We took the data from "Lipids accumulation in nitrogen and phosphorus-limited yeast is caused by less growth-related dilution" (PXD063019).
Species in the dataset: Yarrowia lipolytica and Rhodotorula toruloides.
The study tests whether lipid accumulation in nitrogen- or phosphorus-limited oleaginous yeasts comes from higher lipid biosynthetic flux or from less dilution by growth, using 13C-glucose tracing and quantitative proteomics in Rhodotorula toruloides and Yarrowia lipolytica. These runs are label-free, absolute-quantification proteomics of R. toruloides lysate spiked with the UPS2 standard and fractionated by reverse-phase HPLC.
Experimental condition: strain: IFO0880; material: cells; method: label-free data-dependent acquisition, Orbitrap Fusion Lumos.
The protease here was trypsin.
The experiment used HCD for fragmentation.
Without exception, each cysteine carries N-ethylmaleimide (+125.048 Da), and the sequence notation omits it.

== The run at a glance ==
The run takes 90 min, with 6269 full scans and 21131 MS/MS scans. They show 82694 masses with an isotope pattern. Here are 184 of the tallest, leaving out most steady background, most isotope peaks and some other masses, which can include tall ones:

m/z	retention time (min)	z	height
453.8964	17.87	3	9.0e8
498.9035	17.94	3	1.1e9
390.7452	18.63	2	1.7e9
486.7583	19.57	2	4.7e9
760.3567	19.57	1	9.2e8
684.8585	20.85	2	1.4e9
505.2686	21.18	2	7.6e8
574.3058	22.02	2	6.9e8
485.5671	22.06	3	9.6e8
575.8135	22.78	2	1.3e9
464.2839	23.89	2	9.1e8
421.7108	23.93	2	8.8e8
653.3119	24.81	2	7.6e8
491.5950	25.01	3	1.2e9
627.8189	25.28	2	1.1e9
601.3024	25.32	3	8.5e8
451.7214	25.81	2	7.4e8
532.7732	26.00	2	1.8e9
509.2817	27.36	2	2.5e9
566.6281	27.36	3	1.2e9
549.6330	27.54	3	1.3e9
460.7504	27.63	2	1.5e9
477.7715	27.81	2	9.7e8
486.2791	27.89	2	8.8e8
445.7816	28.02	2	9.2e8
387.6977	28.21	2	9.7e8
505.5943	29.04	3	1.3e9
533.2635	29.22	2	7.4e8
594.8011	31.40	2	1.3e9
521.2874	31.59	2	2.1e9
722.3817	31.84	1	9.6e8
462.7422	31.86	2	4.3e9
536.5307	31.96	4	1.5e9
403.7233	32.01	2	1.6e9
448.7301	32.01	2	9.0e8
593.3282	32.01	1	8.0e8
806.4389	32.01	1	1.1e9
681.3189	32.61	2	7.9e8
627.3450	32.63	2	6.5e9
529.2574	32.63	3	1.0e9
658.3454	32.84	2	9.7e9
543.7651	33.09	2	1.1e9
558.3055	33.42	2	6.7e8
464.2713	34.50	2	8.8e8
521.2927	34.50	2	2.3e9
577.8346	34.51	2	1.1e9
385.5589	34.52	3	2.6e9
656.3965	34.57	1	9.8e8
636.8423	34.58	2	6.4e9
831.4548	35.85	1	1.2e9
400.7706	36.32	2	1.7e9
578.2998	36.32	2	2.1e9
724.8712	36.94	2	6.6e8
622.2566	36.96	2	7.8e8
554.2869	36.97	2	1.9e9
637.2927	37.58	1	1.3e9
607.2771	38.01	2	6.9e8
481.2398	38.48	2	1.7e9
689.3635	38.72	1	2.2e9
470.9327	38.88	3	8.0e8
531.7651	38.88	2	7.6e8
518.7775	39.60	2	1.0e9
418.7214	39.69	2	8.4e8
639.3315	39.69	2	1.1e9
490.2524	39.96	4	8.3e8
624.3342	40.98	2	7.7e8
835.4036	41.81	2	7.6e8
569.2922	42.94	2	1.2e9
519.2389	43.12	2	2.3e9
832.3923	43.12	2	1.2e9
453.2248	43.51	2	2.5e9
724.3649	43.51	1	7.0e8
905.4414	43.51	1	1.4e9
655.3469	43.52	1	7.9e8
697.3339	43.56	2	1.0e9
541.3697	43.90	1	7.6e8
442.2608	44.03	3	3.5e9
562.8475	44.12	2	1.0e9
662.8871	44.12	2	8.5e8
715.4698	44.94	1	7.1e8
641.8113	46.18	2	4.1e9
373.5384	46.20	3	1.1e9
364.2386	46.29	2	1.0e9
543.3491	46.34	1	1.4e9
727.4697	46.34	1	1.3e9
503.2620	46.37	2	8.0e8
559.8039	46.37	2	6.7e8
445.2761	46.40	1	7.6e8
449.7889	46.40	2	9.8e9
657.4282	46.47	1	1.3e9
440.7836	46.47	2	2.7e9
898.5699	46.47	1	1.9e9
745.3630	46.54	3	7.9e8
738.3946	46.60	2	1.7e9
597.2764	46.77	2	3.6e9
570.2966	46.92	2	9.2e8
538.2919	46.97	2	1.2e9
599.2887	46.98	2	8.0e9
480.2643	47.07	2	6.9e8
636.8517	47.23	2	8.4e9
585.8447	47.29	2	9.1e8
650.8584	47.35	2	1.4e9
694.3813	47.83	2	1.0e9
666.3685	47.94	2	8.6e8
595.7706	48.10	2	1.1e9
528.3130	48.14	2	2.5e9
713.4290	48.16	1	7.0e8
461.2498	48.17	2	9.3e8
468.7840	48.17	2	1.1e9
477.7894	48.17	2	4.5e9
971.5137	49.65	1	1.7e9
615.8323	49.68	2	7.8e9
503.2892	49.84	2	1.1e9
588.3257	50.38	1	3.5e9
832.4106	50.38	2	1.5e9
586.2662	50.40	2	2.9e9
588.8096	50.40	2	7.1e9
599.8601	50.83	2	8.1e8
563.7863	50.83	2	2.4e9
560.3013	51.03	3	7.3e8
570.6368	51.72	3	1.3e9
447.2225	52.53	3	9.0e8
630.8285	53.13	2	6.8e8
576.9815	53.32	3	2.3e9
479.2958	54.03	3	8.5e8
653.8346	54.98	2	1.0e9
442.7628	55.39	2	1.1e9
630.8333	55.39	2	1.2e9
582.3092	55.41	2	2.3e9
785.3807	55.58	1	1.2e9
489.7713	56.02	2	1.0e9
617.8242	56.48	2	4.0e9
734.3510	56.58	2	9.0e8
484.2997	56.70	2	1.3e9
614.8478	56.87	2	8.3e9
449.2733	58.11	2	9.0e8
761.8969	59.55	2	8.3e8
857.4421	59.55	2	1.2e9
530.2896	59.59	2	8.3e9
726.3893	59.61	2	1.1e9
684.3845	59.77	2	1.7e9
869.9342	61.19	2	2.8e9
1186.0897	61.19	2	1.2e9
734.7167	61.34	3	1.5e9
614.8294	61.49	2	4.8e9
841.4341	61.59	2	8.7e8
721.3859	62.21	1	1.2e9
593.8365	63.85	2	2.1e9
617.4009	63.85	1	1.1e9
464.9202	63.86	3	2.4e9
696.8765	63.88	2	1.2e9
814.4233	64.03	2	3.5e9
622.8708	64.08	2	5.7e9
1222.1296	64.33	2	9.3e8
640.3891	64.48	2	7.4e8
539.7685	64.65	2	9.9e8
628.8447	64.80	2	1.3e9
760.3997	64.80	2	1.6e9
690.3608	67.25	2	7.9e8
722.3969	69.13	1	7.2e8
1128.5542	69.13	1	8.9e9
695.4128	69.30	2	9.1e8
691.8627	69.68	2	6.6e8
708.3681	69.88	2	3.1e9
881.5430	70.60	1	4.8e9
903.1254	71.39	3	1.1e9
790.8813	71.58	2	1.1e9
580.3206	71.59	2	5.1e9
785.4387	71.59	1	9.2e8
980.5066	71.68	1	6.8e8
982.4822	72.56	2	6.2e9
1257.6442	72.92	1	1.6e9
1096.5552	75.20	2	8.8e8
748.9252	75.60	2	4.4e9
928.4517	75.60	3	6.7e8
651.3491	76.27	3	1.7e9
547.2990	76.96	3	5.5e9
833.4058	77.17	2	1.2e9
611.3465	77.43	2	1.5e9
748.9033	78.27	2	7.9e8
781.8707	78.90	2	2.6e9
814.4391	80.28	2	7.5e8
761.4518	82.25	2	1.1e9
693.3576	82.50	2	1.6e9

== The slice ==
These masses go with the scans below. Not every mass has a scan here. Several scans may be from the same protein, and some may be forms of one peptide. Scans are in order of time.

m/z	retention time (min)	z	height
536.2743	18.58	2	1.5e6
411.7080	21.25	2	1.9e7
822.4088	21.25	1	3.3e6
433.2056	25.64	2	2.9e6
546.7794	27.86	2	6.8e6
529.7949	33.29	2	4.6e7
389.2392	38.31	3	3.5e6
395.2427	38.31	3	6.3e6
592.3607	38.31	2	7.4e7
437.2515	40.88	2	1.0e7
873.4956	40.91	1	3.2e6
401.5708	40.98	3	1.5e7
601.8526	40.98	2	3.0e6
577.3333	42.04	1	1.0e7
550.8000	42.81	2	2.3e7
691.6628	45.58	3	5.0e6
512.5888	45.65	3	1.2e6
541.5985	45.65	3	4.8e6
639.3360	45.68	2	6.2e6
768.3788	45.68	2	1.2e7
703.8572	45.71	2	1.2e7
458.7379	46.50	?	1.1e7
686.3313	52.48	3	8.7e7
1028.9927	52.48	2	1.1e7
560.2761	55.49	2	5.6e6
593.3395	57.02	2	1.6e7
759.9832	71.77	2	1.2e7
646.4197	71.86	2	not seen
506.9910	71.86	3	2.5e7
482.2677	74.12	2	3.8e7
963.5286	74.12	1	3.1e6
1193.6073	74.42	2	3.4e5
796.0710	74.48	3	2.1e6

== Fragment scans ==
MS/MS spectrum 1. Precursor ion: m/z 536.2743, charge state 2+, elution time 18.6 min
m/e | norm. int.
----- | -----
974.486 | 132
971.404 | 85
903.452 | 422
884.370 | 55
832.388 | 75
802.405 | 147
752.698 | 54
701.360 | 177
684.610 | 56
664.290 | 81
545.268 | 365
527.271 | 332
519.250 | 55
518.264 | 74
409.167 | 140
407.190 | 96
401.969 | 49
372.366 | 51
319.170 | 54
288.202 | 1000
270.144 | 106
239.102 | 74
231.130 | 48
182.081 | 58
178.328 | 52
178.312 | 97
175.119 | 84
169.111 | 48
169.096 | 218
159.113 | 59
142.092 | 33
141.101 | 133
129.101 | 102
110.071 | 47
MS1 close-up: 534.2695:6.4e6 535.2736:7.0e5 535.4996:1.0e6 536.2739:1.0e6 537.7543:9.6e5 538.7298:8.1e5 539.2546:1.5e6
First choice: PATTGVPQ[Deamidated]GSR (near certain)
Protein: RuvB-like helicase (FGENESH: predicted gene_1.26, A0A0K3C6S2)
Identified fragments: 141.101 (a2), 169.096 (b2), 175.119 (y1), 270.144 (b3), 319.170 (y3), 527.271 (parent-H2O++), 545.268 (y5), 701.360 (y7), 802.405 (y8), 903.452 (y9), 974.486 (y10)

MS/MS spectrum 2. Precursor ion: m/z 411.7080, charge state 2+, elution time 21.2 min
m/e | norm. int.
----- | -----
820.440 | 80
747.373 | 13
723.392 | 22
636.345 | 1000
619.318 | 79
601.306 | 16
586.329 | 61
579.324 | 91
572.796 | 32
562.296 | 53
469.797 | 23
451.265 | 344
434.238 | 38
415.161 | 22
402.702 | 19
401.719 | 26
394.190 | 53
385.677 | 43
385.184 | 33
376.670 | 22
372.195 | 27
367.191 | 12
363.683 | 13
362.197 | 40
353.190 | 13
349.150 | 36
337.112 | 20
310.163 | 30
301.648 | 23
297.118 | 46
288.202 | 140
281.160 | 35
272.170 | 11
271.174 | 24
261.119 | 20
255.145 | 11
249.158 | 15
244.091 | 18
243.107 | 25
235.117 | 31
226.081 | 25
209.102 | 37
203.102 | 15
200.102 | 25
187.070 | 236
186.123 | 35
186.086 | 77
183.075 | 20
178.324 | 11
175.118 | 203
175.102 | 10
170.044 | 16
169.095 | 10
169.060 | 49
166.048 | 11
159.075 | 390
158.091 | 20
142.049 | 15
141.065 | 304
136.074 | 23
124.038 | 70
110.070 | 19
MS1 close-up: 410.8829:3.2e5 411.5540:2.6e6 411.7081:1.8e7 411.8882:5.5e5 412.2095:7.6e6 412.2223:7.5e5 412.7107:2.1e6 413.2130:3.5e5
First choice: GEGQYLR (very likely)
Protein: RuvB-like helicase (FGENESH: predicted gene_1.26, A0A0K3C6S2)
Identified fragments: 136.074 (imm(Y)), 158.091 (y1-NH3), 159.075 (a2), 169.060 (b2-H2O), 175.118 (y1), 186.086 (int. GQ), 187.070 (b2), 226.081 (b3-H2O), 244.091 (b3), 271.174 (y2-NH3), 288.202 (y2), 310.163 (y5-NH3++), 349.150 (int. GQY), 402.702 (parent-H2O++), 434.238 (y3-NH3), 451.265 (y3), 562.296 (y4-NH3), 579.324 (y4), 619.318 (y5-NH3), 636.345 (y5), 747.373 (y6-H2O)

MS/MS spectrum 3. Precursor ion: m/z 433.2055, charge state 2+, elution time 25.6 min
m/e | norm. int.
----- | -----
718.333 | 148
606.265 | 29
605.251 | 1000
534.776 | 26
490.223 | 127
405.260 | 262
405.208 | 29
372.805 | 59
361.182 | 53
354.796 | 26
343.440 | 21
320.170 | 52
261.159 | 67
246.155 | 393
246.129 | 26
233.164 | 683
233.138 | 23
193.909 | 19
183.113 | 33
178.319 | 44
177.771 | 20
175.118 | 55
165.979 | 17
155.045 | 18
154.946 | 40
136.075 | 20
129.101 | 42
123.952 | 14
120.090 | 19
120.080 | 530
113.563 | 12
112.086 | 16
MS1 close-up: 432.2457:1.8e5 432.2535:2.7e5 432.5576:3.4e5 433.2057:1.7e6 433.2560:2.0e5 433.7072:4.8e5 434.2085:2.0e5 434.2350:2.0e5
First choice: FIDEDAR (near certain)
Protein: Long-chain-alcohol oxidase (FGENESH: predicted gene_12.167, A0A0K3CSI3)
Identified fragments: 112.086 (imm(R-NH3)), 120.080 (imm(F)), 175.118 (y1), 233.164 (a2), 246.155 (y2), 261.159 (b2), 361.182 (y3), 490.223 (y4), 605.251 (y5), 718.333 (y6)

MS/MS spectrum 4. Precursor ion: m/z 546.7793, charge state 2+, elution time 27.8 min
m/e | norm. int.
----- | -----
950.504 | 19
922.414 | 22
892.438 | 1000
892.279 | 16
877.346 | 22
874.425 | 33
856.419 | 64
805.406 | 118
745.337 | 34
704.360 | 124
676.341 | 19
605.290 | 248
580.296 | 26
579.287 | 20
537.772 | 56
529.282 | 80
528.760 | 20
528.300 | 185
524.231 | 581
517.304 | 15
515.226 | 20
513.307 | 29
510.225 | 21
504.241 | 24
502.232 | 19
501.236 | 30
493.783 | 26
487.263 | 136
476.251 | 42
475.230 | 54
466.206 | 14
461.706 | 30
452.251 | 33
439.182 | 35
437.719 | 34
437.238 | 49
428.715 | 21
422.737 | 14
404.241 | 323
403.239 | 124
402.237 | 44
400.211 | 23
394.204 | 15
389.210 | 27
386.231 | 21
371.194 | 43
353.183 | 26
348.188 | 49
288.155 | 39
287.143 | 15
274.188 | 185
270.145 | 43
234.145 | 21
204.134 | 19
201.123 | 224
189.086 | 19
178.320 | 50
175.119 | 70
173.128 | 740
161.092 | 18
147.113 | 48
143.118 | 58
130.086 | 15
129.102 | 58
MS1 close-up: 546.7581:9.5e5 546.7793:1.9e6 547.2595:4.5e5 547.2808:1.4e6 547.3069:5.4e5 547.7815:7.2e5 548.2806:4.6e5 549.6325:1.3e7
First choice: TVSTVTDDVR (near certain)
Protein: 60S ribosomal protein l18 (Rt10032_c12g4689, A0A511KJW4)
Identified fragments: 161.092 (int. ST-CO), 173.128 (a2), 175.119 (y1), 189.086 (int. ST), 201.123 (b2), 270.145 (b3-H2O), 274.188 (y2), 288.155 (b3), 371.194 (b4-H2O), 394.204 (y7-H2O++), 437.719 (y8-H2O++), 504.241 (y4), 537.772 (parent-H2O++), 605.290 (y5), 805.406 (y7), 874.425 (y8-H2O), 892.438 (y8)

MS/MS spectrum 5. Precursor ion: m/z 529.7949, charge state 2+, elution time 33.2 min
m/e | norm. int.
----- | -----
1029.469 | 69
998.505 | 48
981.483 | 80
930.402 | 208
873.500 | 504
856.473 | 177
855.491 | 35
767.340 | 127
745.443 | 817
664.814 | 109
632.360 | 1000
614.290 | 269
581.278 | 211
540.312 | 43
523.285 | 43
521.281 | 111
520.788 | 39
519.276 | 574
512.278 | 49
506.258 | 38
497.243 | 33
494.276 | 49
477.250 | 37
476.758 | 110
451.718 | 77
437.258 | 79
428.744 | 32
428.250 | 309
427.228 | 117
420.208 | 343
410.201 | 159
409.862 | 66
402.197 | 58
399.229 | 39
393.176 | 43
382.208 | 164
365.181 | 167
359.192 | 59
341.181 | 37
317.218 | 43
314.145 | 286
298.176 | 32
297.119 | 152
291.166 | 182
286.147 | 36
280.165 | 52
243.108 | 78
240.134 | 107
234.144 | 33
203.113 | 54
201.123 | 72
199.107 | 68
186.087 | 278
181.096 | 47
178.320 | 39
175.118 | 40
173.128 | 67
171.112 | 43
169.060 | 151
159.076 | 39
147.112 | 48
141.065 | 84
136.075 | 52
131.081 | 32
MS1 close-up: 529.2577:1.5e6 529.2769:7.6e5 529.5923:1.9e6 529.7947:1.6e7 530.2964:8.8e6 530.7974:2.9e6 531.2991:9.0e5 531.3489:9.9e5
First choice: ANQLLVEGSK (near certain)
Protein: Long-chain-alcohol oxidase (FGENESH: predicted gene_12.167, A0A0K3CSI3)
Identified fragments: 147.112 (y1), 169.060 (b2-NH3), 186.087 (b2), 234.144 (y2), 243.108 (int. NQ), 286.147 (a3), 291.166 (y3), 297.119 (b3-NH3), 314.145 (b3), 402.197 (y4-H2O), 410.201 (b4-NH3), 420.208 (y4), 427.228 (b4), 428.250 (y8-H2O++), 428.744 (y8-NH3++), 437.258 (y8++), 494.276 (y9++), 519.276 (y5), 520.788 (parent-H2O++), 521.281 (parent-NH3++), 523.285 (b5-NH3), 540.312 (b5), 632.360 (y6), 745.443 (y7), 855.491 (y8-H2O), 856.473 (y8-NH3), 873.500 (y8)
Likely interfering peptide: ASVTPTVYGEPGHDR (3+), giving 159.076 (b2), 175.118 (y1), 359.192 (b4), 581.278 (y5), 767.340 (y7), 930.402 (y8), 1029.469 (y9)

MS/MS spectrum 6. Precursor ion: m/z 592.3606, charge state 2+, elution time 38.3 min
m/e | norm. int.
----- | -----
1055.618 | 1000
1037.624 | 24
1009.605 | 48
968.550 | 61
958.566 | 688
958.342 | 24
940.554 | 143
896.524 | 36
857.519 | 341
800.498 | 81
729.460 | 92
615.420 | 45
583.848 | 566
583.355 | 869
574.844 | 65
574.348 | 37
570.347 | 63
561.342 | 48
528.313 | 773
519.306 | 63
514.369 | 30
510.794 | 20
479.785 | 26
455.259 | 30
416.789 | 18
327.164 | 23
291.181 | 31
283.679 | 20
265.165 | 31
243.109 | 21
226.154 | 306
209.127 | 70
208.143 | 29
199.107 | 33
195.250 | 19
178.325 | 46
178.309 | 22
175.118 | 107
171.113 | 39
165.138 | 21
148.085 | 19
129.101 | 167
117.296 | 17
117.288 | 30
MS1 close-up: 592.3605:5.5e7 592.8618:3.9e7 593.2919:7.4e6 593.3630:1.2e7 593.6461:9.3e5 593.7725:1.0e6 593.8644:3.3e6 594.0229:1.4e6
First choice: KPTGANTLLLR (near certain)
Protein: 60S ribosomal protein l18 (Rt10032_c12g4689, A0A511KJW4)
Identified fragments: 171.113 (int. PT-CO), 175.118 (y1), 199.107 (int. PT), 208.143 (b2-H2O), 209.127 (b2-NH3), 226.154 (b2), 243.109 (int. GAN), 327.164 (b7-NH3++), 455.259 (b5), 479.785 (y9++), 514.369 (y4), 519.306 (y10-H2O++), 528.313 (y10++), 583.355 (parent-H2O++), 583.848 (parent-NH3++), 615.420 (y5), 729.460 (y6), 800.498 (y7), 857.519 (y8), 896.524 (b9), 940.554 (y9-H2O), 958.566 (y9), 1009.605 (b10), 1037.624 (y10-H2O), 1055.618 (y10)

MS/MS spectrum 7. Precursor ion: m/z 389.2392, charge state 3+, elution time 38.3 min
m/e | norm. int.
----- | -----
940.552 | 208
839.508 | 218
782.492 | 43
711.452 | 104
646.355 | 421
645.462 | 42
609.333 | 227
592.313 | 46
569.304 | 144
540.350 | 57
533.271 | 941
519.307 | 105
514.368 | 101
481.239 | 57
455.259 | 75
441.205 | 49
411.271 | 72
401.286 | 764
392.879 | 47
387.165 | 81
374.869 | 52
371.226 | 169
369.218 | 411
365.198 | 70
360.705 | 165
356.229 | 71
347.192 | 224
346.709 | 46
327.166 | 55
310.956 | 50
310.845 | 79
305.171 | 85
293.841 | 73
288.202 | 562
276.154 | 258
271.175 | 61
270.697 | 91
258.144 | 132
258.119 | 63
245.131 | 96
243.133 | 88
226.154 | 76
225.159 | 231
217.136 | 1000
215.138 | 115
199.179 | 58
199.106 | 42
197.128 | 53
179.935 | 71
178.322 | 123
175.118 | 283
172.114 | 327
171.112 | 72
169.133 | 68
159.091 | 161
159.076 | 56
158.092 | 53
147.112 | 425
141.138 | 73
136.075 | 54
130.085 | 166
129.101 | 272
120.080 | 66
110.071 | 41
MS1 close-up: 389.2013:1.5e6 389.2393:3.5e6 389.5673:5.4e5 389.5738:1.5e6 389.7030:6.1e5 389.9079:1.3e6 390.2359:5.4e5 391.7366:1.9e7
Relative to scan 6, this peptide measures about 18.01 Da lighter. The peaks in common include that scan's b2, b5, y1 and y4. Shifted by that mass, divided by the ion's charge: that scan's y6 to 711.452, y7 to 782.492, y8 to 839.508, y9 to 940.552, y10++ to 519.307.
First choice: KPTGANT[Dehydrated]LLLR (very likely)
Protein: 60S ribosomal protein l18 (Rt10032_c12g4689, A0A511KJW4)
Identified fragments: 158.092 (y1-NH3), 175.118 (y1), 226.154 (b2), 271.175 (y2-NH3), 276.154 (b6-H2O++), 288.202 (y2), 327.166 (int. PTGA), 356.229 (y6++), 401.286 (y3), 441.205 (int. PTGAN), 455.259 (b5), 514.368 (y4), 519.307 (y10++), 569.304 (b6), 711.452 (y6), 782.492 (y7), 839.508 (y8), 940.552 (y9)

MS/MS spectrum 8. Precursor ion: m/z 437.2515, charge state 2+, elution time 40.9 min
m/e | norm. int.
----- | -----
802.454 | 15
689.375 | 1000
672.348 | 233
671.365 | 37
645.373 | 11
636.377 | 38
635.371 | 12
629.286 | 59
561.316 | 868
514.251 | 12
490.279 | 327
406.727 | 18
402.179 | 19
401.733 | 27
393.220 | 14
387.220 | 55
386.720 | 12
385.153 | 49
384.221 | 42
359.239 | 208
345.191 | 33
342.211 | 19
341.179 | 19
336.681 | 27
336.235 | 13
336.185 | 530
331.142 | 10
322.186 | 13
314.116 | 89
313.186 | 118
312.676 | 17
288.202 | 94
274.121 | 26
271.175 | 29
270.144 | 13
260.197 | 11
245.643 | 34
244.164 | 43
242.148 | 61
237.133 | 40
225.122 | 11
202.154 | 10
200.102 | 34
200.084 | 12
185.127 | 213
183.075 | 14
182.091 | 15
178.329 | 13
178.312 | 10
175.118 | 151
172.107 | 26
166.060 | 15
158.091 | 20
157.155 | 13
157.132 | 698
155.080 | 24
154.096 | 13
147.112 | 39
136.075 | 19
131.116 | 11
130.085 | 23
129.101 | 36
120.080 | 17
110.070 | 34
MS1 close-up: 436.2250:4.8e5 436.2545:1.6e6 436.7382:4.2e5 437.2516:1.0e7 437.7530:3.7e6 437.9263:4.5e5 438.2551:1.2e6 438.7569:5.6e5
First choice: ALQAMAIR (near certain)
Protein: BY PROTMAP: gi|342321531|gb|EGU13464.1| ATP-dependent RNA helicase DBP8 [Rhodotorula glutinis ATCC 204091] (FGENESH: predicted gene_8.305, A0A0K3CFT9)
Identified fragments: 157.132 (a2), 158.091 (y1-NH3), 172.107 (int. QA-CO), 175.118 (y1), 185.127 (b2), 200.102 (int. QA), 237.133 (y4-NH3++), 242.148 (int. LQ), 245.643 (y4++), 271.175 (y2-NH3), 274.121 (int. AMA), 288.202 (y2), 313.186 (b3), 331.142 (int. QAM), 336.681 (y6-NH3++), 342.211 (y3-NH3), 345.191 (y6++), 359.239 (y3), 384.221 (b4), 393.220 (y7-NH3++), 401.733 (y7++), 402.179 (int. QAMA), 490.279 (y4), 561.316 (y5), 672.348 (y6-NH3), 689.375 (y6), 802.454 (y7)

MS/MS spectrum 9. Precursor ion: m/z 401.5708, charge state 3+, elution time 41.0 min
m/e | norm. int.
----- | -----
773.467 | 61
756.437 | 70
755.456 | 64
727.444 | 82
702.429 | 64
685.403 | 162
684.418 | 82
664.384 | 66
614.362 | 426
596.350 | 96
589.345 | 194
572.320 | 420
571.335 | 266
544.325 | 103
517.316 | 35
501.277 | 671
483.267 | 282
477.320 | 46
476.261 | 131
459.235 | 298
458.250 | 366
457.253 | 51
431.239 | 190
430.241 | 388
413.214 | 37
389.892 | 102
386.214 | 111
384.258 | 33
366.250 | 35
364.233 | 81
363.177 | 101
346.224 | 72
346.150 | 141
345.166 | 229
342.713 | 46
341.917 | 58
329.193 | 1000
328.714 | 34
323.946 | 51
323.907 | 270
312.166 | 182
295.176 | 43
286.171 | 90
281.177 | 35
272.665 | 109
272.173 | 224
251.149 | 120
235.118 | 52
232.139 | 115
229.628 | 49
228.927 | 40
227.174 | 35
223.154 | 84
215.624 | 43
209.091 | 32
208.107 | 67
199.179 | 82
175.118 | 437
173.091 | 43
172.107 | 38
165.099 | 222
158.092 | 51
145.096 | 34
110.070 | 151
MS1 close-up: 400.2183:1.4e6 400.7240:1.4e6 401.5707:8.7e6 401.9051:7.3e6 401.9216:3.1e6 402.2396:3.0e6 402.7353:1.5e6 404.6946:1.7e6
First choice: QPHIIIATPGR (near certain)
Protein: BY PROTMAP: gi|342321531|gb|EGU13464.1| ATP-dependent RNA helicase DBP8 [Rhodotorula glutinis ATCC 204091] (FGENESH: predicted gene_8.305, A0A0K3CFT9)
Identified fragments: 110.070 (imm(H)), 145.096 (int. AT-CO), 158.092 (y1-NH3), 165.099 (y3++), 173.091 (int. AT), 175.118 (y1), 199.179 (int. II-CO), 208.107 (b2-H2O), 209.091 (b2-NH3), 215.624 (y4++), 223.154 (int. HI-CO), 227.174 (int. II), 229.628 (b4-H2O++), 232.139 (y2), 235.118 (int. PH), 251.149 (int. HI), 286.171 (b5-H2O++), 295.176 (b5++), 312.166 (y3-NH3), 329.193 (y3), 342.713 (b6-H2O++), 345.166 (b3-H2O), 346.150 (b3-NH3), 363.177 (b3), 364.233 (int. HII), 413.214 (y4-NH3), 430.241 (y4), 458.250 (b4-H2O), 459.235 (b4-NH3), 476.261 (b4), 477.320 (int. HIII), 483.267 (y5-H2O), 501.277 (y5), 571.335 (b5-H2O), 572.320 (b5-NH3), 589.345 (b5), 596.350 (y6-H2O), 614.362 (y6), 684.418 (b6-H2O), 685.403 (b6-NH3), 702.429 (b6), 727.444 (y7), 755.456 (b7-H2O), 756.437 (b7-NH3), 773.467 (b7)

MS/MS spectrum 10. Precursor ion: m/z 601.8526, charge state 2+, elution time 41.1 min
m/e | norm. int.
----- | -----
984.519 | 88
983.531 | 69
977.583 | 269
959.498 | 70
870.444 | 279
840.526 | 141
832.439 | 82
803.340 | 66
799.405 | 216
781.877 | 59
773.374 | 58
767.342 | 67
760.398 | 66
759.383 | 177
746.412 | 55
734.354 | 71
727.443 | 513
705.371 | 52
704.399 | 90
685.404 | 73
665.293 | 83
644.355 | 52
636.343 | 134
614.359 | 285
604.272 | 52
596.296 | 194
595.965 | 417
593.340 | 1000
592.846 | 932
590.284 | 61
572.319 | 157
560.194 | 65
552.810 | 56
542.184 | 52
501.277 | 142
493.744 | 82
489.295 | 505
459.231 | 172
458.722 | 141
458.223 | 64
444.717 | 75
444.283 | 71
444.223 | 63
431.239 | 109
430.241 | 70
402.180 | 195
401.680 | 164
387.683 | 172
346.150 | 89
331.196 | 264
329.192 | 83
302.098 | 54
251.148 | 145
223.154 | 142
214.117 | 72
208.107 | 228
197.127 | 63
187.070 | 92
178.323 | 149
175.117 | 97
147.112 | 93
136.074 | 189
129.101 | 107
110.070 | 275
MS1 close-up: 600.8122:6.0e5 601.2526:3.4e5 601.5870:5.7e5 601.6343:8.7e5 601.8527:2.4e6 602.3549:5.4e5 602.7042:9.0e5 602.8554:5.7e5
The same neutral mass as scan 9, in a different charge state and at about the same time. The peaks in common include scan 9's y1, y3, y4, y5, y6 and y7.
First choice: QPHIIIATPGR (near certain)
Protein: BY PROTMAP: gi|342321531|gb|EGU13464.1| ATP-dependent RNA helicase DBP8 [Rhodotorula glutinis ATCC 204091] (FGENESH: predicted gene_8.305, A0A0K3CFT9)
Identified fragments: 110.070 (imm(H)), 175.117 (y1), 208.107 (b2-H2O), 223.154 (int. HI-CO), 251.148 (int. HI), 329.192 (y3), 346.150 (b3-NH3), 430.241 (y4), 459.231 (b4-NH3), 489.295 (y9++), 501.277 (y5), 572.319 (b5-NH3), 592.846 (parent-H2O++), 593.340 (parent-NH3++), 614.359 (y6), 685.404 (b6-NH3), 727.443 (y7), 840.526 (y8), 977.583 (y9)

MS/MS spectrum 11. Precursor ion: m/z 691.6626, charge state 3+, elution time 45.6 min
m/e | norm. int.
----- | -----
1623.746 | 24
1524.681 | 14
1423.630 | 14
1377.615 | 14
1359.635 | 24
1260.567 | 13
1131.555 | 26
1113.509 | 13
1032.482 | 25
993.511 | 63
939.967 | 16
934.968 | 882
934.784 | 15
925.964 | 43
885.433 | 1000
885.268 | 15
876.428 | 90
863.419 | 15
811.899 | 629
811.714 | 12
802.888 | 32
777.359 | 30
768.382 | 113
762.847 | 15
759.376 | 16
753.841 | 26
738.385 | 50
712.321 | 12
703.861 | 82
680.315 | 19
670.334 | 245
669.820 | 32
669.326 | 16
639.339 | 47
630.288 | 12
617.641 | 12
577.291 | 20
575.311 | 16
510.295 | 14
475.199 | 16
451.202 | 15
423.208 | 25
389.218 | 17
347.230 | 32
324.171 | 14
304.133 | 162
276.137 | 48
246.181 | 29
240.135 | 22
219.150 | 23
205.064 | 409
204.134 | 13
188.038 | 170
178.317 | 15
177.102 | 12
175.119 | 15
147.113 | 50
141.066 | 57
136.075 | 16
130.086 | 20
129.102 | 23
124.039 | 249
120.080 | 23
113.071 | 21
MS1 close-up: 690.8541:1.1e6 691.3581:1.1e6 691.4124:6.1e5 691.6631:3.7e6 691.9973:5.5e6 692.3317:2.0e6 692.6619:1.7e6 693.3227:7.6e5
First choice: GM[Oxidation]VFSEEQRPGTPMYTVK (near certain)
Protein: Elongation factor 2 (AAT19DRAFT_14093, A0A2T0AAN7)
Identified fragments: 120.080 (imm(F)), 129.102 (y1-H2O), 130.086 (y1-NH3), 136.075 (imm(Y)), 141.066 (b2-CH4SO), 147.113 (y1), 205.064 (b2), 240.135 (b3-CH4SO), 246.181 (y2), 276.137 (a3), 304.133 (b3), 347.230 (y3), 423.208 (a4), 451.202 (b4), 510.295 (y4), 575.311 (y10++), 639.339 (y11++), 670.334 (parent-CH4SO+++), 703.861 (y12++), 738.385 (y6), 759.376 (y13-H2O++), 768.382 (y13++), 802.888 (y14-H2O++), 811.899 (y14++), 876.428 (y15-H2O++), 885.433 (y15++), 925.964 (y16-H2O++), 934.968 (y16++), 993.511 (y9)

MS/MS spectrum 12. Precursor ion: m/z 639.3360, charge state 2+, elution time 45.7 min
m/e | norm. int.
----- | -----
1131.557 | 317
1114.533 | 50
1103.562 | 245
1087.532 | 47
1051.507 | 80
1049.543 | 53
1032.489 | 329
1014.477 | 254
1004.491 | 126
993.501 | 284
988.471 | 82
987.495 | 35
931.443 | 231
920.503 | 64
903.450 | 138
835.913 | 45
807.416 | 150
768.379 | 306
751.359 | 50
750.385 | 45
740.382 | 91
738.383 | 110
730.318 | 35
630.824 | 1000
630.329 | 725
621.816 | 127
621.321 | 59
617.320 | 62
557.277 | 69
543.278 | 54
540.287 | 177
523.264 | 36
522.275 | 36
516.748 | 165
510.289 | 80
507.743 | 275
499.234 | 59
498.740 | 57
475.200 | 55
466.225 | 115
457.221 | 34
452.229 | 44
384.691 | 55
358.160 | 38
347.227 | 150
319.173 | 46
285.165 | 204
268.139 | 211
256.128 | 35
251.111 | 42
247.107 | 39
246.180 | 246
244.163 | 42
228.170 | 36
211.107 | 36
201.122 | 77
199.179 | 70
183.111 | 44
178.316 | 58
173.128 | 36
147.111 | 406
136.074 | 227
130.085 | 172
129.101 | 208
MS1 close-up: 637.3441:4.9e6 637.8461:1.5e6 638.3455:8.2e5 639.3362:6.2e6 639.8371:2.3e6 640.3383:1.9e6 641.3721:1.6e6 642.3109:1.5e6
Relative to scan 11, the neutral mass is about 795.31 Da lighter. The peaks in common include that scan's y1, y2, y3, y4, y6 and y9.
First choice: QRPGTPMYTVK (near certain)
Protein: Elongation factor 2 (AAT19DRAFT_14093, A0A2T0AAN7)
Identified fragments: 129.101 (y1-H2O), 130.085 (y1-NH3), 136.074 (imm(Y)), 147.111 (y1), 173.128 (int. TV-CO), 183.111 (int. TV-H2O), 201.122 (int. TV), 228.170 (y2-H2O), 246.180 (y2), 256.128 (int. PGT), 268.139 (b2-NH3), 285.165 (b2), 319.173 (b6++), 347.227 (y3), 384.691 (b7++), 457.221 (b8-H2O++), 466.225 (b8++), 507.743 (b9-H2O++), 510.289 (y4), 516.748 (b9++), 522.275 (b5-H2O), 523.264 (b5-NH3), 540.287 (b5), 557.277 (b10-H2O++), 630.329 (parent-H2O++), 630.824 (parent-NH3++), 738.383 (y6), 740.382 (a7), 751.359 (b7-NH3), 768.379 (b7), 903.450 (a8), 931.443 (b8), 993.501 (y9), 1004.491 (a9), 1014.477 (b9-H2O), 1032.489 (b9), 1103.562 (a10), 1114.533 (b10-NH3), 1131.557 (b10)

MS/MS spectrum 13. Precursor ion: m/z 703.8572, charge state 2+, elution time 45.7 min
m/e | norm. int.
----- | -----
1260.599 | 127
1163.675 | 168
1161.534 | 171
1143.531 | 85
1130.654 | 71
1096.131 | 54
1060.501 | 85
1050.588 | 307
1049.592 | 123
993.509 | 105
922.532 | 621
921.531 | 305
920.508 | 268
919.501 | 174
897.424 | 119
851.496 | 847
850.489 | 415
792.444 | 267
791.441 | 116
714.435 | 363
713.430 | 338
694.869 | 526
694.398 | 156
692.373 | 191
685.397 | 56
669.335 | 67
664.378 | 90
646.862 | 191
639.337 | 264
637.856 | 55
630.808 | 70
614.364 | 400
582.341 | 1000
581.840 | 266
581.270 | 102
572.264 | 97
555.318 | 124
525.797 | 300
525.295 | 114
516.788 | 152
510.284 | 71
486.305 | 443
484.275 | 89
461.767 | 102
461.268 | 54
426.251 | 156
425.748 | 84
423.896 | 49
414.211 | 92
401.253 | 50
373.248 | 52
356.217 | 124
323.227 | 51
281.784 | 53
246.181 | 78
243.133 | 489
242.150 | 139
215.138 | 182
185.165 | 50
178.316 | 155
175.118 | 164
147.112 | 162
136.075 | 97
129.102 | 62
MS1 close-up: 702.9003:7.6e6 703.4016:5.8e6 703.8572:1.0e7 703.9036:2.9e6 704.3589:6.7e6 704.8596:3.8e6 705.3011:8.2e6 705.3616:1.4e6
Relative to scan 12, the neutral mass is about 129.04 Da heavier. The two peak together, so the shorter may have broken off the longer in the ion source. The peaks in common include that scan's y1, y2, y4 and y9. Shifted by that mass: that scan's b2 to 414.211 (b3 here), b5 to 669.335 (b6 here), b7 to 897.424 (b8 here), b8 to 1060.501 (b9 here), b9 to 1161.534 (b10 here).
First choice: EQRPGTPMYTVK (very likely)
Protein: Elongation factor 2 (AAT19DRAFT_14093, A0A2T0AAN7)
Identified fragments: 129.102 (y1-H2O), 136.075 (imm(Y)), 147.112 (y1), 246.181 (y2), 414.211 (b3), 510.284 (y4), 572.264 (b10-H2O++), 581.270 (b10++), 630.808 (b11++), 639.337 (y11++), 669.335 (b6), 897.424 (b8), 993.509 (y9), 1060.501 (b9), 1143.531 (b10-H2O), 1161.534 (b10), 1260.599 (b11)

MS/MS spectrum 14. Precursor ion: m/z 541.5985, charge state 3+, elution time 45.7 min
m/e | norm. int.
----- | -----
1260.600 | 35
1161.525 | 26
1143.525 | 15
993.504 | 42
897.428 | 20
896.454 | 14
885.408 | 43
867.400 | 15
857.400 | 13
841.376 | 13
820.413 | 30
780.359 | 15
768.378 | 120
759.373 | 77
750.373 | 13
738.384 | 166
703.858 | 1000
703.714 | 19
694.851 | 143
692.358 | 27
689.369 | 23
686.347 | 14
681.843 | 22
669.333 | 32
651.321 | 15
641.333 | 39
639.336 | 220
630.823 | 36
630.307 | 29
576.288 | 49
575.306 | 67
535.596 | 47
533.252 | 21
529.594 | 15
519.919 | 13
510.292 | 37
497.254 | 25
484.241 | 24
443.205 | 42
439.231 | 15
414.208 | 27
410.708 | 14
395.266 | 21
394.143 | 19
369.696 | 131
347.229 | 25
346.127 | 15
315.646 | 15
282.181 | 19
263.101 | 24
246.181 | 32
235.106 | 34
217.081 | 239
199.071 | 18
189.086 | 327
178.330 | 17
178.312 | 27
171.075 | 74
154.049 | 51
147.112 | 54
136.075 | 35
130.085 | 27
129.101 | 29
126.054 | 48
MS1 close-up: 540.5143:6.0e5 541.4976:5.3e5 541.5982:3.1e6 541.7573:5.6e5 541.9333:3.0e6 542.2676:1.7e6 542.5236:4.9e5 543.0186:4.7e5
Against scan 13, this peptide measures about 216.07 Da heavier. The peaks in common include that scan's y1, y2, y4, y9 and y11++. Shifted by that mass: scan 13's b6 to 885.408 (b8 here).
First choice: SEEQRPGTPMYTVK (near certain)
Protein: Elongation factor 2 (AAT19DRAFT_14093, A0A2T0AAN7)
Identified fragments: 129.101 (y1-H2O), 130.085 (y1-NH3), 136.075 (imm(Y)), 147.112 (y1), 189.086 (a2), 199.071 (b2-H2O), 217.081 (b2), 246.181 (y2), 315.646 (b5++), 346.127 (b3), 347.229 (y3), 369.696 (y6++), 414.208 (int. EQR), 443.205 (b8++), 497.254 (y9++), 510.292 (y4), 535.596 (parent-H2O+++), 575.306 (y10++), 630.823 (y11-NH3++), 639.336 (y11++), 641.333 (y5), 694.851 (y12-H2O++), 703.858 (y12++), 738.384 (y6), 759.373 (y13-H2O++), 768.378 (y13++), 867.400 (b8-H2O), 885.408 (b8), 896.454 (y8), 993.504 (y9)

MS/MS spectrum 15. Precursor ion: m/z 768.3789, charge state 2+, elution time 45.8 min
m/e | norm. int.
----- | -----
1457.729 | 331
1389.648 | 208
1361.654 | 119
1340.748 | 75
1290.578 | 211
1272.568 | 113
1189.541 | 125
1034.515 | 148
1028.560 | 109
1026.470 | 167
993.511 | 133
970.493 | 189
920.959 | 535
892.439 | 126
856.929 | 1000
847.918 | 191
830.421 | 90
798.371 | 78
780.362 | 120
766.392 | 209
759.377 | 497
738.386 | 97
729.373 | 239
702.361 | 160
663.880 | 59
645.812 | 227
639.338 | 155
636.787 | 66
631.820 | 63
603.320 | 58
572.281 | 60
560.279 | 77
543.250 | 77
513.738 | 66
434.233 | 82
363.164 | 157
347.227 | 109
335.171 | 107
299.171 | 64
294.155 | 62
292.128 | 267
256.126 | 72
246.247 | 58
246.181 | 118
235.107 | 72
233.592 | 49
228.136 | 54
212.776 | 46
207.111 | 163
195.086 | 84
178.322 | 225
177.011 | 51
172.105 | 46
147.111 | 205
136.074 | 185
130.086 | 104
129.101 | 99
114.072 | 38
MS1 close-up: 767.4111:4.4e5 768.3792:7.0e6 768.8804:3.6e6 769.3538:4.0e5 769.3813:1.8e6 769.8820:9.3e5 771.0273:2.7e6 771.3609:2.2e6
Relative to scan 14, this peptide measures about 87.03 Da lighter. Recurring here: scan 14's y1, y2, y3, y6, y9 and y11++. Moved by the same mass: that scan's b8 to 798.371 (b7 here).
First choice: EEQRPGTPMYTVK (near certain)
Protein: Elongation factor 2 (AAT19DRAFT_14093, A0A2T0AAN7)
Identified fragments: 129.101 (y1-H2O), 130.086 (y1-NH3), 136.074 (imm(Y)), 147.111 (y1), 246.181 (y2), 347.227 (y3), 513.738 (b9++), 543.250 (b4), 636.787 (b11-H2O++), 639.338 (y11++), 738.386 (y6), 759.377 (parent-H2O++), 780.362 (b7-H2O), 798.371 (b7), 993.511 (y9), 1026.470 (b9), 1189.541 (b10), 1272.568 (b11-H2O), 1290.578 (b11), 1361.654 (a12), 1389.648 (b12)

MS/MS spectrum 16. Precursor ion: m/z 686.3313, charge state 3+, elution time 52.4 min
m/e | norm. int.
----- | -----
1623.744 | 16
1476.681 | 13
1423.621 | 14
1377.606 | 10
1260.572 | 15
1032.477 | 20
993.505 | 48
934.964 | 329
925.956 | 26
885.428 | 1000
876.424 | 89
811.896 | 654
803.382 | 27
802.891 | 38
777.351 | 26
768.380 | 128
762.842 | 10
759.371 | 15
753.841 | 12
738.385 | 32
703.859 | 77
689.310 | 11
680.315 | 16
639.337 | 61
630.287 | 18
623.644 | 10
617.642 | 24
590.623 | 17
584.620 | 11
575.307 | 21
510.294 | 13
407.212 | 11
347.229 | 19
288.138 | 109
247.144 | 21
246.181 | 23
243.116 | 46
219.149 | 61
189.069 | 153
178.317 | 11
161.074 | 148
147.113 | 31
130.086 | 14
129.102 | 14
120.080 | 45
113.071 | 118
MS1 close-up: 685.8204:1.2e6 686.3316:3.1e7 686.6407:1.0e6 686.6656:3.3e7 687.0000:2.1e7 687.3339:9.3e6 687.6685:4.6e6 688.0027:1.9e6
Relative to scan 11, the neutral mass is about 15.99 Da lighter. Recurring here: scan 11's y9, y10++, y11++, y12++, y13++, y14++, y15++ and y16++. Shifted by that mass: scan 11's b2 to 189.069, b3 to 288.138.
First choice: GMVFSEEQRPGTPMYTVK (near certain)
Protein: Elongation factor 2 (AAT19DRAFT_14093, A0A2T0AAN7)
Identified fragments: 120.080 (imm(F)), 129.102 (y1-H2O), 130.086 (y1-NH3), 147.113 (y1), 161.074 (a2), 189.069 (b2), 219.149 (int. VF-CO), 246.181 (y2), 247.144 (int. VF), 288.138 (b3), 347.229 (y3), 510.294 (y4), 575.307 (y10++), 590.623 (y15+++), 623.644 (y16+++), 639.337 (y11++), 703.859 (y12++), 738.385 (y6), 759.371 (y13-H2O++), 768.380 (y13++), 802.891 (y14-H2O++), 803.382 (y14-NH3++), 811.896 (y14++), 876.424 (y15-H2O++), 885.428 (y15++), 925.956 (y16-H2O++), 934.964 (y16++), 993.505 (y9)

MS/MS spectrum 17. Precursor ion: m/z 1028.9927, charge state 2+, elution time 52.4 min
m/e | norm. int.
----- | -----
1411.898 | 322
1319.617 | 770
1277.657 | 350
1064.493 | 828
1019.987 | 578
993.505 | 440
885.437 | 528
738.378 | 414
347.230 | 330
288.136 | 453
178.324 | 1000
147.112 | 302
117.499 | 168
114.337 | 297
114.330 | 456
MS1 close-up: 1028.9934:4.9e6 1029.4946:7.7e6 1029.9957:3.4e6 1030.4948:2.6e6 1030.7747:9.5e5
Same neutral mass as scan 16, at another charge and at about the same time. Recurring here: that scan's b3, y1, y3, y6, y9 and y15++.
First choice: GMVFSEEQRPGTPMYTVK (very likely)
Protein: Elongation factor 2 (AAT19DRAFT_14093, A0A2T0AAN7)
Identified fragments: 147.112 (y1), 288.136 (b3), 347.230 (y3), 738.378 (y6), 885.437 (y15++), 993.505 (y9), 1019.987 (parent-H2O++), 1064.493 (b9), 1277.657 (y11), 1319.617 (b12)

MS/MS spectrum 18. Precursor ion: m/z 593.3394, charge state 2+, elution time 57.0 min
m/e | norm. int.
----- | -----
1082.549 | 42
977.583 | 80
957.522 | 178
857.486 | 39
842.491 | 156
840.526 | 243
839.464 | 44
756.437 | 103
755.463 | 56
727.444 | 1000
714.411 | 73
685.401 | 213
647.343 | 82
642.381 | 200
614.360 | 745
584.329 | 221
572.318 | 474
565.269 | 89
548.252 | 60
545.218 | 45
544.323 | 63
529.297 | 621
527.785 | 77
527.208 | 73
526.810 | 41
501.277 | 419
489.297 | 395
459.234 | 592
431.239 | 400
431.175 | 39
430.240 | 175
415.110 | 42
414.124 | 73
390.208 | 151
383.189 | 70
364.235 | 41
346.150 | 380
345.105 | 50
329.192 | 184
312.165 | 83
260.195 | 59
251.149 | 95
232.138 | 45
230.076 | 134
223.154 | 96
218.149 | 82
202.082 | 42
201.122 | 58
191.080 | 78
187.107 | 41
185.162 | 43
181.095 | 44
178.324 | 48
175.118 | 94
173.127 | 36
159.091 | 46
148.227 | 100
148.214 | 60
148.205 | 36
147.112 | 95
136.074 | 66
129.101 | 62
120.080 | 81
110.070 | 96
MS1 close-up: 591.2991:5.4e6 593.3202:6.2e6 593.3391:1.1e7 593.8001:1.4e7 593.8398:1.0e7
Compared with scan 9, the neutral mass is about 17.03 Da lighter. Recurring here: that scan's y1, y2, y3, y4, y5, y6 and y7. Moved by the same mass: scan 9's b3 to 346.150, b4 to 459.234, b5 to 572.318, b6 to 685.401, b7 to 756.437.
First choice: [Gln->pyro-Glu]-QPHIIIATPGR (near certain)
Protein: BY PROTMAP: gi|342321531|gb|EGU13464.1| ATP-dependent RNA helicase DBP8 [Rhodotorula glutinis ATCC 204091] (FGENESH: predicted gene_8.305, A0A0K3CFT9)
Identified fragments: 110.070 (imm(H)), 175.118 (y1), 181.095 (a2), 191.080 (b2-H2O), 223.154 (int. HI-CO), 232.138 (y2), 251.149 (int. HI), 312.165 (y3-NH3), 329.192 (y3), 346.150 (b3), 364.235 (int. HII), 430.240 (y4), 431.239 (a4), 459.234 (b4), 489.297 (y9++), 501.277 (y5), 544.323 (a5), 572.318 (b5), 584.329 (parent-H2O++), 614.360 (y6), 685.401 (b6), 727.444 (y7), 756.437 (b7), 840.526 (y8), 857.486 (b8), 977.583 (y9)
Likely interfering peptide: NDDSLIPGDLK (2+), giving 147.112 (y1), 230.076 (b2), 260.195 (y2), 345.105 (b3), 529.297 (y5), 545.218 (b5), 642.381 (y6), 755.463 (y7), 842.491 (y8), 957.522 (y9)

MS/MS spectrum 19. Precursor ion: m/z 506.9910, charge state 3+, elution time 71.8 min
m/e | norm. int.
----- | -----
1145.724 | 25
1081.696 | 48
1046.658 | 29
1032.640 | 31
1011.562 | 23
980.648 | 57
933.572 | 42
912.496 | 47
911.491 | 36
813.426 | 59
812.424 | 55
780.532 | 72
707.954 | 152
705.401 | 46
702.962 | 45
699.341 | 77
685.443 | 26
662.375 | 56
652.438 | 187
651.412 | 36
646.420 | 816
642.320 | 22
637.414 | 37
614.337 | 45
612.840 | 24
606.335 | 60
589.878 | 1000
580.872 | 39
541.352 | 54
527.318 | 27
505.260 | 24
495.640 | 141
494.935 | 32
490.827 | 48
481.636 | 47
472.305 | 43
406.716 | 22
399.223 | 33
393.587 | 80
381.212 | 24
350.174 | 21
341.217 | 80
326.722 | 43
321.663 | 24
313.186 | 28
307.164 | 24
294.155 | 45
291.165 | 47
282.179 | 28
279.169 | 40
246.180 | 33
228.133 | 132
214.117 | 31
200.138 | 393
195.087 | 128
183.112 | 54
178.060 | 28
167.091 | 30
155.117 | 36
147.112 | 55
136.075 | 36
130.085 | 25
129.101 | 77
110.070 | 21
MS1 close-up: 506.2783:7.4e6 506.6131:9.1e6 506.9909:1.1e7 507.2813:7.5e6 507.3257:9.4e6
First choice: NLLPTSIKPPVLVK (near certain)
Protein: Dihydroorotate dehydrogenase (quinone), mitochondrial (FGENESH: predicted gene_1.395, A0A0K3C4I5)
Identified fragments: 129.101 (y1-H2O), 130.085 (y1-NH3), 147.112 (y1), 200.138 (a2), 228.133 (b2), 246.180 (y2), 326.722 (y6++), 341.217 (b3), 393.587 (y11+++), 399.223 (int. LPTS), 490.827 (y9++), 527.318 (int. PTSIK), 541.352 (y10++), 580.872 (y11-H2O++), 589.878 (y11++), 637.414 (y12-H2O++), 646.420 (y12++), 652.438 (y6), 702.962 (y13++), 780.532 (y7), 980.648 (y9), 1081.696 (y10)
Likely interfering peptide: GHVNVVVIGHVDSGK (3+), giving 195.087 (b2), 291.165 (y3), 294.155 (b3), 505.260 (y5), 606.335 (b6), 642.320 (y6), 699.341 (y7), 705.401 (b7), 812.424 (y8), 911.491 (y9)

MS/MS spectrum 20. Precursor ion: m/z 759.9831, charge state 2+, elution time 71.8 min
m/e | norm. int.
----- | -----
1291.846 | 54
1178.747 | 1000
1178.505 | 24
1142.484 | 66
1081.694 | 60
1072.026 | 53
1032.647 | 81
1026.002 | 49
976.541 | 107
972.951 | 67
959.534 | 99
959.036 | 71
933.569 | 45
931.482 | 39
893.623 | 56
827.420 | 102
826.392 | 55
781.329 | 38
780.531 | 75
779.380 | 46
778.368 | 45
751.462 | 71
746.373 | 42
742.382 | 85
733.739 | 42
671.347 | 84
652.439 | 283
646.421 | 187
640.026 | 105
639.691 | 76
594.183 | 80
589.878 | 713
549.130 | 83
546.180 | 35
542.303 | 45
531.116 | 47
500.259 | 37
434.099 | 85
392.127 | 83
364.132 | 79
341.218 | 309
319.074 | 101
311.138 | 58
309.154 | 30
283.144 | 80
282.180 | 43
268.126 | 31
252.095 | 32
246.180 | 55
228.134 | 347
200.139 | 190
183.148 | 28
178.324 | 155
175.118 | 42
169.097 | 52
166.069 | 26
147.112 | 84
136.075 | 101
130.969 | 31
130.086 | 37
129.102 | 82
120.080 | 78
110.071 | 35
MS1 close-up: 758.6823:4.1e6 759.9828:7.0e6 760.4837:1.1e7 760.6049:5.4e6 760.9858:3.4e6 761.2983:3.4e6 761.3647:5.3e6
Same neutral mass as scan 19, at another charge and at about the same time. Shared peaks include that scan's b3, y1, y2, y6, y7, y10, y11++ and y12++.
First choice: NLLPTSIKPPVLVK (near certain)
Protein: Dihydroorotate dehydrogenase (quinone), mitochondrial (FGENESH: predicted gene_1.395, A0A0K3C4I5)
Identified fragments: 129.102 (y1-H2O), 130.086 (y1-NH3), 147.112 (y1), 200.139 (a2), 228.134 (b2), 246.180 (y2), 341.218 (b3), 589.878 (y11++), 646.421 (y12++), 652.439 (y6), 751.462 (parent-NH3++), 780.531 (y7), 893.623 (y8), 1081.694 (y10), 1178.747 (y11), 1291.846 (y12)

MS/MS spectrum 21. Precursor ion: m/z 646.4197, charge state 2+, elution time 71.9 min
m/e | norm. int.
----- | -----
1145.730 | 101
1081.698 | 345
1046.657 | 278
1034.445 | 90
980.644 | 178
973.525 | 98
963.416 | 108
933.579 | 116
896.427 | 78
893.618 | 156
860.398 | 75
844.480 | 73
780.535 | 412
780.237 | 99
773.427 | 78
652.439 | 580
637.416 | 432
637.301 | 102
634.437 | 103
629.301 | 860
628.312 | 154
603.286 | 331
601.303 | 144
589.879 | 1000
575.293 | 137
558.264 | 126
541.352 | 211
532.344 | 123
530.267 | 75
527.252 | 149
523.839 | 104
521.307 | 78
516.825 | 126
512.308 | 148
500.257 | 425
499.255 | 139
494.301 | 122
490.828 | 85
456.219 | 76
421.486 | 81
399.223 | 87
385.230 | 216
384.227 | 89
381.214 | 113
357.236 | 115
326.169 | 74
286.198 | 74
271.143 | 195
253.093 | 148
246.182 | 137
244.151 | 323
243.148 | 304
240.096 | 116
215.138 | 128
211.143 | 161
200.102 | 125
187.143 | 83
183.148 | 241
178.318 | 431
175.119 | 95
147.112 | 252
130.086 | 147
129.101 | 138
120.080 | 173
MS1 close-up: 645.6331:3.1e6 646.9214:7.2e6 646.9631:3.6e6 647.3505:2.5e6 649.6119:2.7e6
Relative to scan 19, this peptide measures about 227.13 Da lighter. Shared peaks include that scan's y2, y6, y7, y9, y9++, y10, y10++ and y11++.
First choice: LPTSIKPPVLVK (near certain)
Protein: Dihydroorotate dehydrogenase (quinone), mitochondrial (FGENESH: predicted gene_1.395, A0A0K3C4I5)
Identified fragments: 129.101 (y1-H2O), 130.086 (y1-NH3), 147.112 (y1), 183.148 (a2), 211.143 (b2), 246.182 (y2), 381.214 (b4-H2O), 399.223 (b4), 490.828 (y9++), 494.301 (b5-H2O), 512.308 (b5), 523.839 (b10++), 532.344 (y10-H2O++), 541.352 (y10++), 589.879 (y11++), 637.416 (parent-H2O++), 652.439 (y6), 780.535 (y7), 893.618 (y8), 933.579 (b9), 980.644 (y9), 1046.657 (b10), 1081.698 (y10), 1145.730 (b11)

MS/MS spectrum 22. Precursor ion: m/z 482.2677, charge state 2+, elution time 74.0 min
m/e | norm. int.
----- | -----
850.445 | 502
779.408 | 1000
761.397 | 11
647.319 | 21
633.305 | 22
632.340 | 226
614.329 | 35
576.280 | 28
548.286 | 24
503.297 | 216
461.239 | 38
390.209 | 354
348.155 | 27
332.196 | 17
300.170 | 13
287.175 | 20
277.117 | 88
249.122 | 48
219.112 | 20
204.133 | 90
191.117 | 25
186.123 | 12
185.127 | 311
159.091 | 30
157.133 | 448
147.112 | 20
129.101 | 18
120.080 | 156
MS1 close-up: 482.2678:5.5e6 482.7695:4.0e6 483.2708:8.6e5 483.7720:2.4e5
First choice: LAFELWGK (near certain)
Protein: Dihydroorotate dehydrogenase (quinone), mitochondrial (FGENESH: predicted gene_1.395, A0A0K3C4I5)
Identified fragments: 120.080 (imm(F)), 129.101 (y1-H2O), 147.112 (y1), 157.133 (a2), 159.091 (imm(W)), 185.127 (b2), 186.123 (y2-H2O), 191.117 (int. AF-CO), 204.133 (y2), 219.112 (int. AF), 249.122 (int. FE-CO), 277.117 (int. FE), 300.170 (int. LW), 332.196 (b3), 348.155 (int. AFE), 390.209 (y3), 461.239 (b4), 503.297 (y4), 576.280 (int. FELW), 614.329 (y5-H2O), 632.340 (y5), 761.397 (y6-H2O), 779.408 (y6), 850.445 (y7)

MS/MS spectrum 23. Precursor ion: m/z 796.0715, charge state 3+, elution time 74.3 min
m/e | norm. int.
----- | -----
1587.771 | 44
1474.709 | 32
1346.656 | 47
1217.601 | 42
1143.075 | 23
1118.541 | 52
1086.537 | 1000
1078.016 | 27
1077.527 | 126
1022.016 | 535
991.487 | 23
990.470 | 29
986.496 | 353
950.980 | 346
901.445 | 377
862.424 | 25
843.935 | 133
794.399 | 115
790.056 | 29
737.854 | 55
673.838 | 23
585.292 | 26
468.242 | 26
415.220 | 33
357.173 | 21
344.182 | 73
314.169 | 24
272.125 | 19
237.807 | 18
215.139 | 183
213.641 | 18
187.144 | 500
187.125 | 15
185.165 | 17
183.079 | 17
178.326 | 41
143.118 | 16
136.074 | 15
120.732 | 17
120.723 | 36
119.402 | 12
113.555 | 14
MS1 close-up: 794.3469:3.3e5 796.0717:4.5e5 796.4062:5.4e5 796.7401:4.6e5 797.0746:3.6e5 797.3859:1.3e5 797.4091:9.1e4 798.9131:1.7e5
First choice: TLEAAVDVLQEVQQNEGMQRK (near certain)
Protein: GPI biosynthesis protein family Pig-F-domain containing protein (FGENESH: predicted gene_1.499, A0A0K3C735)
Identified fragments: 187.144 (a2), 215.139 (b2), 272.125 (int. EAA), 314.169 (int. LEA), 344.182 (b3), 415.220 (b4), 468.242 (b5-H2O), 673.838 (y11++), 737.854 (y12++), 790.056 (parent-H2O+++), 794.399 (y13++), 843.935 (y14++), 862.424 (y7), 901.445 (y15++), 950.980 (y16++), 986.496 (y17++), 990.470 (y8), 1022.016 (y18++), 1077.527 (y19-H2O++), 1078.016 (y19-NH3++), 1086.537 (y19++), 1118.541 (y9), 1143.075 (y20++), 1217.601 (y10), 1346.656 (y11), 1474.709 (y12), 1587.771 (y13)

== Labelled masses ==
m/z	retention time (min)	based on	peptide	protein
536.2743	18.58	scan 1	PATTGVPQ[Deamidated]GSR	RuvB-like helicase (A0A0K3C6S2)
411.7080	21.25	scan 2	GEGQYLR	RuvB-like helicase (A0A0K3C6S2)
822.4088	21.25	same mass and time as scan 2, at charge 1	GEGQYLR	RuvB-like helicase (A0A0K3C6S2)
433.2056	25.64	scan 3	FIDEDAR	Long-chain-alcohol oxidase (A0A0K3CSI3)
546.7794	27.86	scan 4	TVSTVTDDVR	60S ribosomal protein l18 (A0A511KJW4)
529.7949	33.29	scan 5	ANQLLVEGSK	Long-chain-alcohol oxidase (A0A0K3CSI3)
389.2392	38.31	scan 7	KPTGANT[Dehydrated]LLLR	60S ribosomal protein l18 (A0A511KJW4)
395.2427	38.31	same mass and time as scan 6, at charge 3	KPTGANTLLLR	60S ribosomal protein l18 (A0A511KJW4)
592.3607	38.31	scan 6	KPTGANTLLLR	60S ribosomal protein l18 (A0A511KJW4)
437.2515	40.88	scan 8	ALQAMAIR	BY PROTMAP: gi|342321531|gb|EGU13464.1| ATP-dependent RNA helicase DBP8 [Rhodotorula glutinis ATCC 204091] (A0A0K3CFT9)
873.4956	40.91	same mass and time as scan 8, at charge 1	ALQAMAIR	BY PROTMAP: gi|342321531|gb|EGU13464.1| ATP-dependent RNA helicase DBP8 [Rhodotorula glutinis ATCC 204091] (A0A0K3CFT9)
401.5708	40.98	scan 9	QPHIIIATPGR	BY PROTMAP: gi|342321531|gb|EGU13464.1| ATP-dependent RNA helicase DBP8 [Rhodotorula glutinis ATCC 204091] (A0A0K3CFT9)
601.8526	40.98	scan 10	QPHIIIATPGR	BY PROTMAP: gi|342321531|gb|EGU13464.1| ATP-dependent RNA helicase DBP8 [Rhodotorula glutinis ATCC 204091] (A0A0K3CFT9)
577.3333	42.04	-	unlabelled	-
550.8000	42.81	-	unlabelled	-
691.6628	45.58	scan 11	GM[Oxidation]VFSEEQRPGTPMYTVK	Elongation factor 2 (A0A2T0AAN7)
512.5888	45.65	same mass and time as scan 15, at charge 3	EEQRPGTPMYTVK	Elongation factor 2 (A0A2T0AAN7)
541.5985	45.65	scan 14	SEEQRPGTPMYTVK	Elongation factor 2 (A0A2T0AAN7)
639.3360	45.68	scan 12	QRPGTPMYTVK	Elongation factor 2 (A0A2T0AAN7)
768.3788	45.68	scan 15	EEQRPGTPMYTVK	Elongation factor 2 (A0A2T0AAN7)
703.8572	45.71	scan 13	EQRPGTPMYTVK	Elongation factor 2 (A0A2T0AAN7)
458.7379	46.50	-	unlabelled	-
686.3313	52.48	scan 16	GMVFSEEQRPGTPMYTVK	Elongation factor 2 (A0A2T0AAN7)
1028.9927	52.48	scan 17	GMVFSEEQRPGTPMYTVK	Elongation factor 2 (A0A2T0AAN7)
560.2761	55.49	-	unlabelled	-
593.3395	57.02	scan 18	[Gln->pyro-Glu]-QPHIIIATPGR	BY PROTMAP: gi|342321531|gb|EGU13464.1| ATP-dependent RNA helicase DBP8 [Rhodotorula glutinis ATCC 204091] (A0A0K3CFT9)
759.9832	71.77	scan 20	NLLPTSIKPPVLVK	Dihydroorotate dehydrogenase (quinone), mitochondrial (A0A0K3C4I5)
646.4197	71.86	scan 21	LPTSIKPPVLVK	Dihydroorotate dehydrogenase (quinone), mitochondrial (A0A0K3C4I5)
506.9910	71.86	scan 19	NLLPTSIKPPVLVK	Dihydroorotate dehydrogenase (quinone), mitochondrial (A0A0K3C4I5)
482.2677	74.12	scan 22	LAFELWGK	Dihydroorotate dehydrogenase (quinone), mitochondrial (A0A0K3C4I5)
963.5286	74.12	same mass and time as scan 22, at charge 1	LAFELWGK	Dihydroorotate dehydrogenase (quinone), mitochondrial (A0A0K3C4I5)
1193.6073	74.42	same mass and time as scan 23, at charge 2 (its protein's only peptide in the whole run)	TLEAAVDVLQEVQQNEGMQRK	GPI biosynthesis protein family Pig-F-domain containing protein (A0A0K3C735) (rests on one peptide)
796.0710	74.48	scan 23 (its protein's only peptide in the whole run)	TLEAAVDVLQEVQQNEGMQRK	GPI biosynthesis protein family Pig-F-domain containing protein (A0A0K3C735) (rests on one peptide)

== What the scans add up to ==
- Scans 1 and 2: 2 peptides of RuvB-like helicase (FGENESH: predicted gene_1.26, A0A0K3C6S2). These scans cover residues 2-12 and 461-467 of its 467 residues.
- Scans 3 and 5: 2 peptides of Long-chain-alcohol oxidase (FGENESH: predicted gene_12.167, A0A0K3CSI3). These scans cover residues 323-332 and 704-710 of its 721 residues.
- Scans 4, 6 and 7: 2 peptides of 60S ribosomal protein l18 (Rt10032_c12g4689, A0A511KJW4). These scans cover residues 106-115 and 154-164 of its 208 residues.
- Scans 8, 9, 10 and 18: 2 peptides of BY PROTMAP: gi|342321531|gb|EGU13464.1| ATP-dependent RNA helicase DBP8 [Rhodotorula glutinis ATCC 204091] (FGENESH: predicted gene_8.305, A0A0K3CFT9). These scans cover residues 60-67 and 164-174 of its 1402 residues.
- Scans 11, 12, 13, 14, 15, 16 and 17: 5 peptides of Elongation factor 2 (AAT19DRAFT_14093, A0A2T0AAN7). These scans cover residues 796-813 of its 886 residues.
- Scans 19, 20, 21 and 22: 3 peptides of Dihydroorotate dehydrogenase (quinone), mitochondrial (FGENESH: predicted gene_1.395, A0A0K3C4I5). These scans cover residues 162-169 and 375-388 of its 709 residues.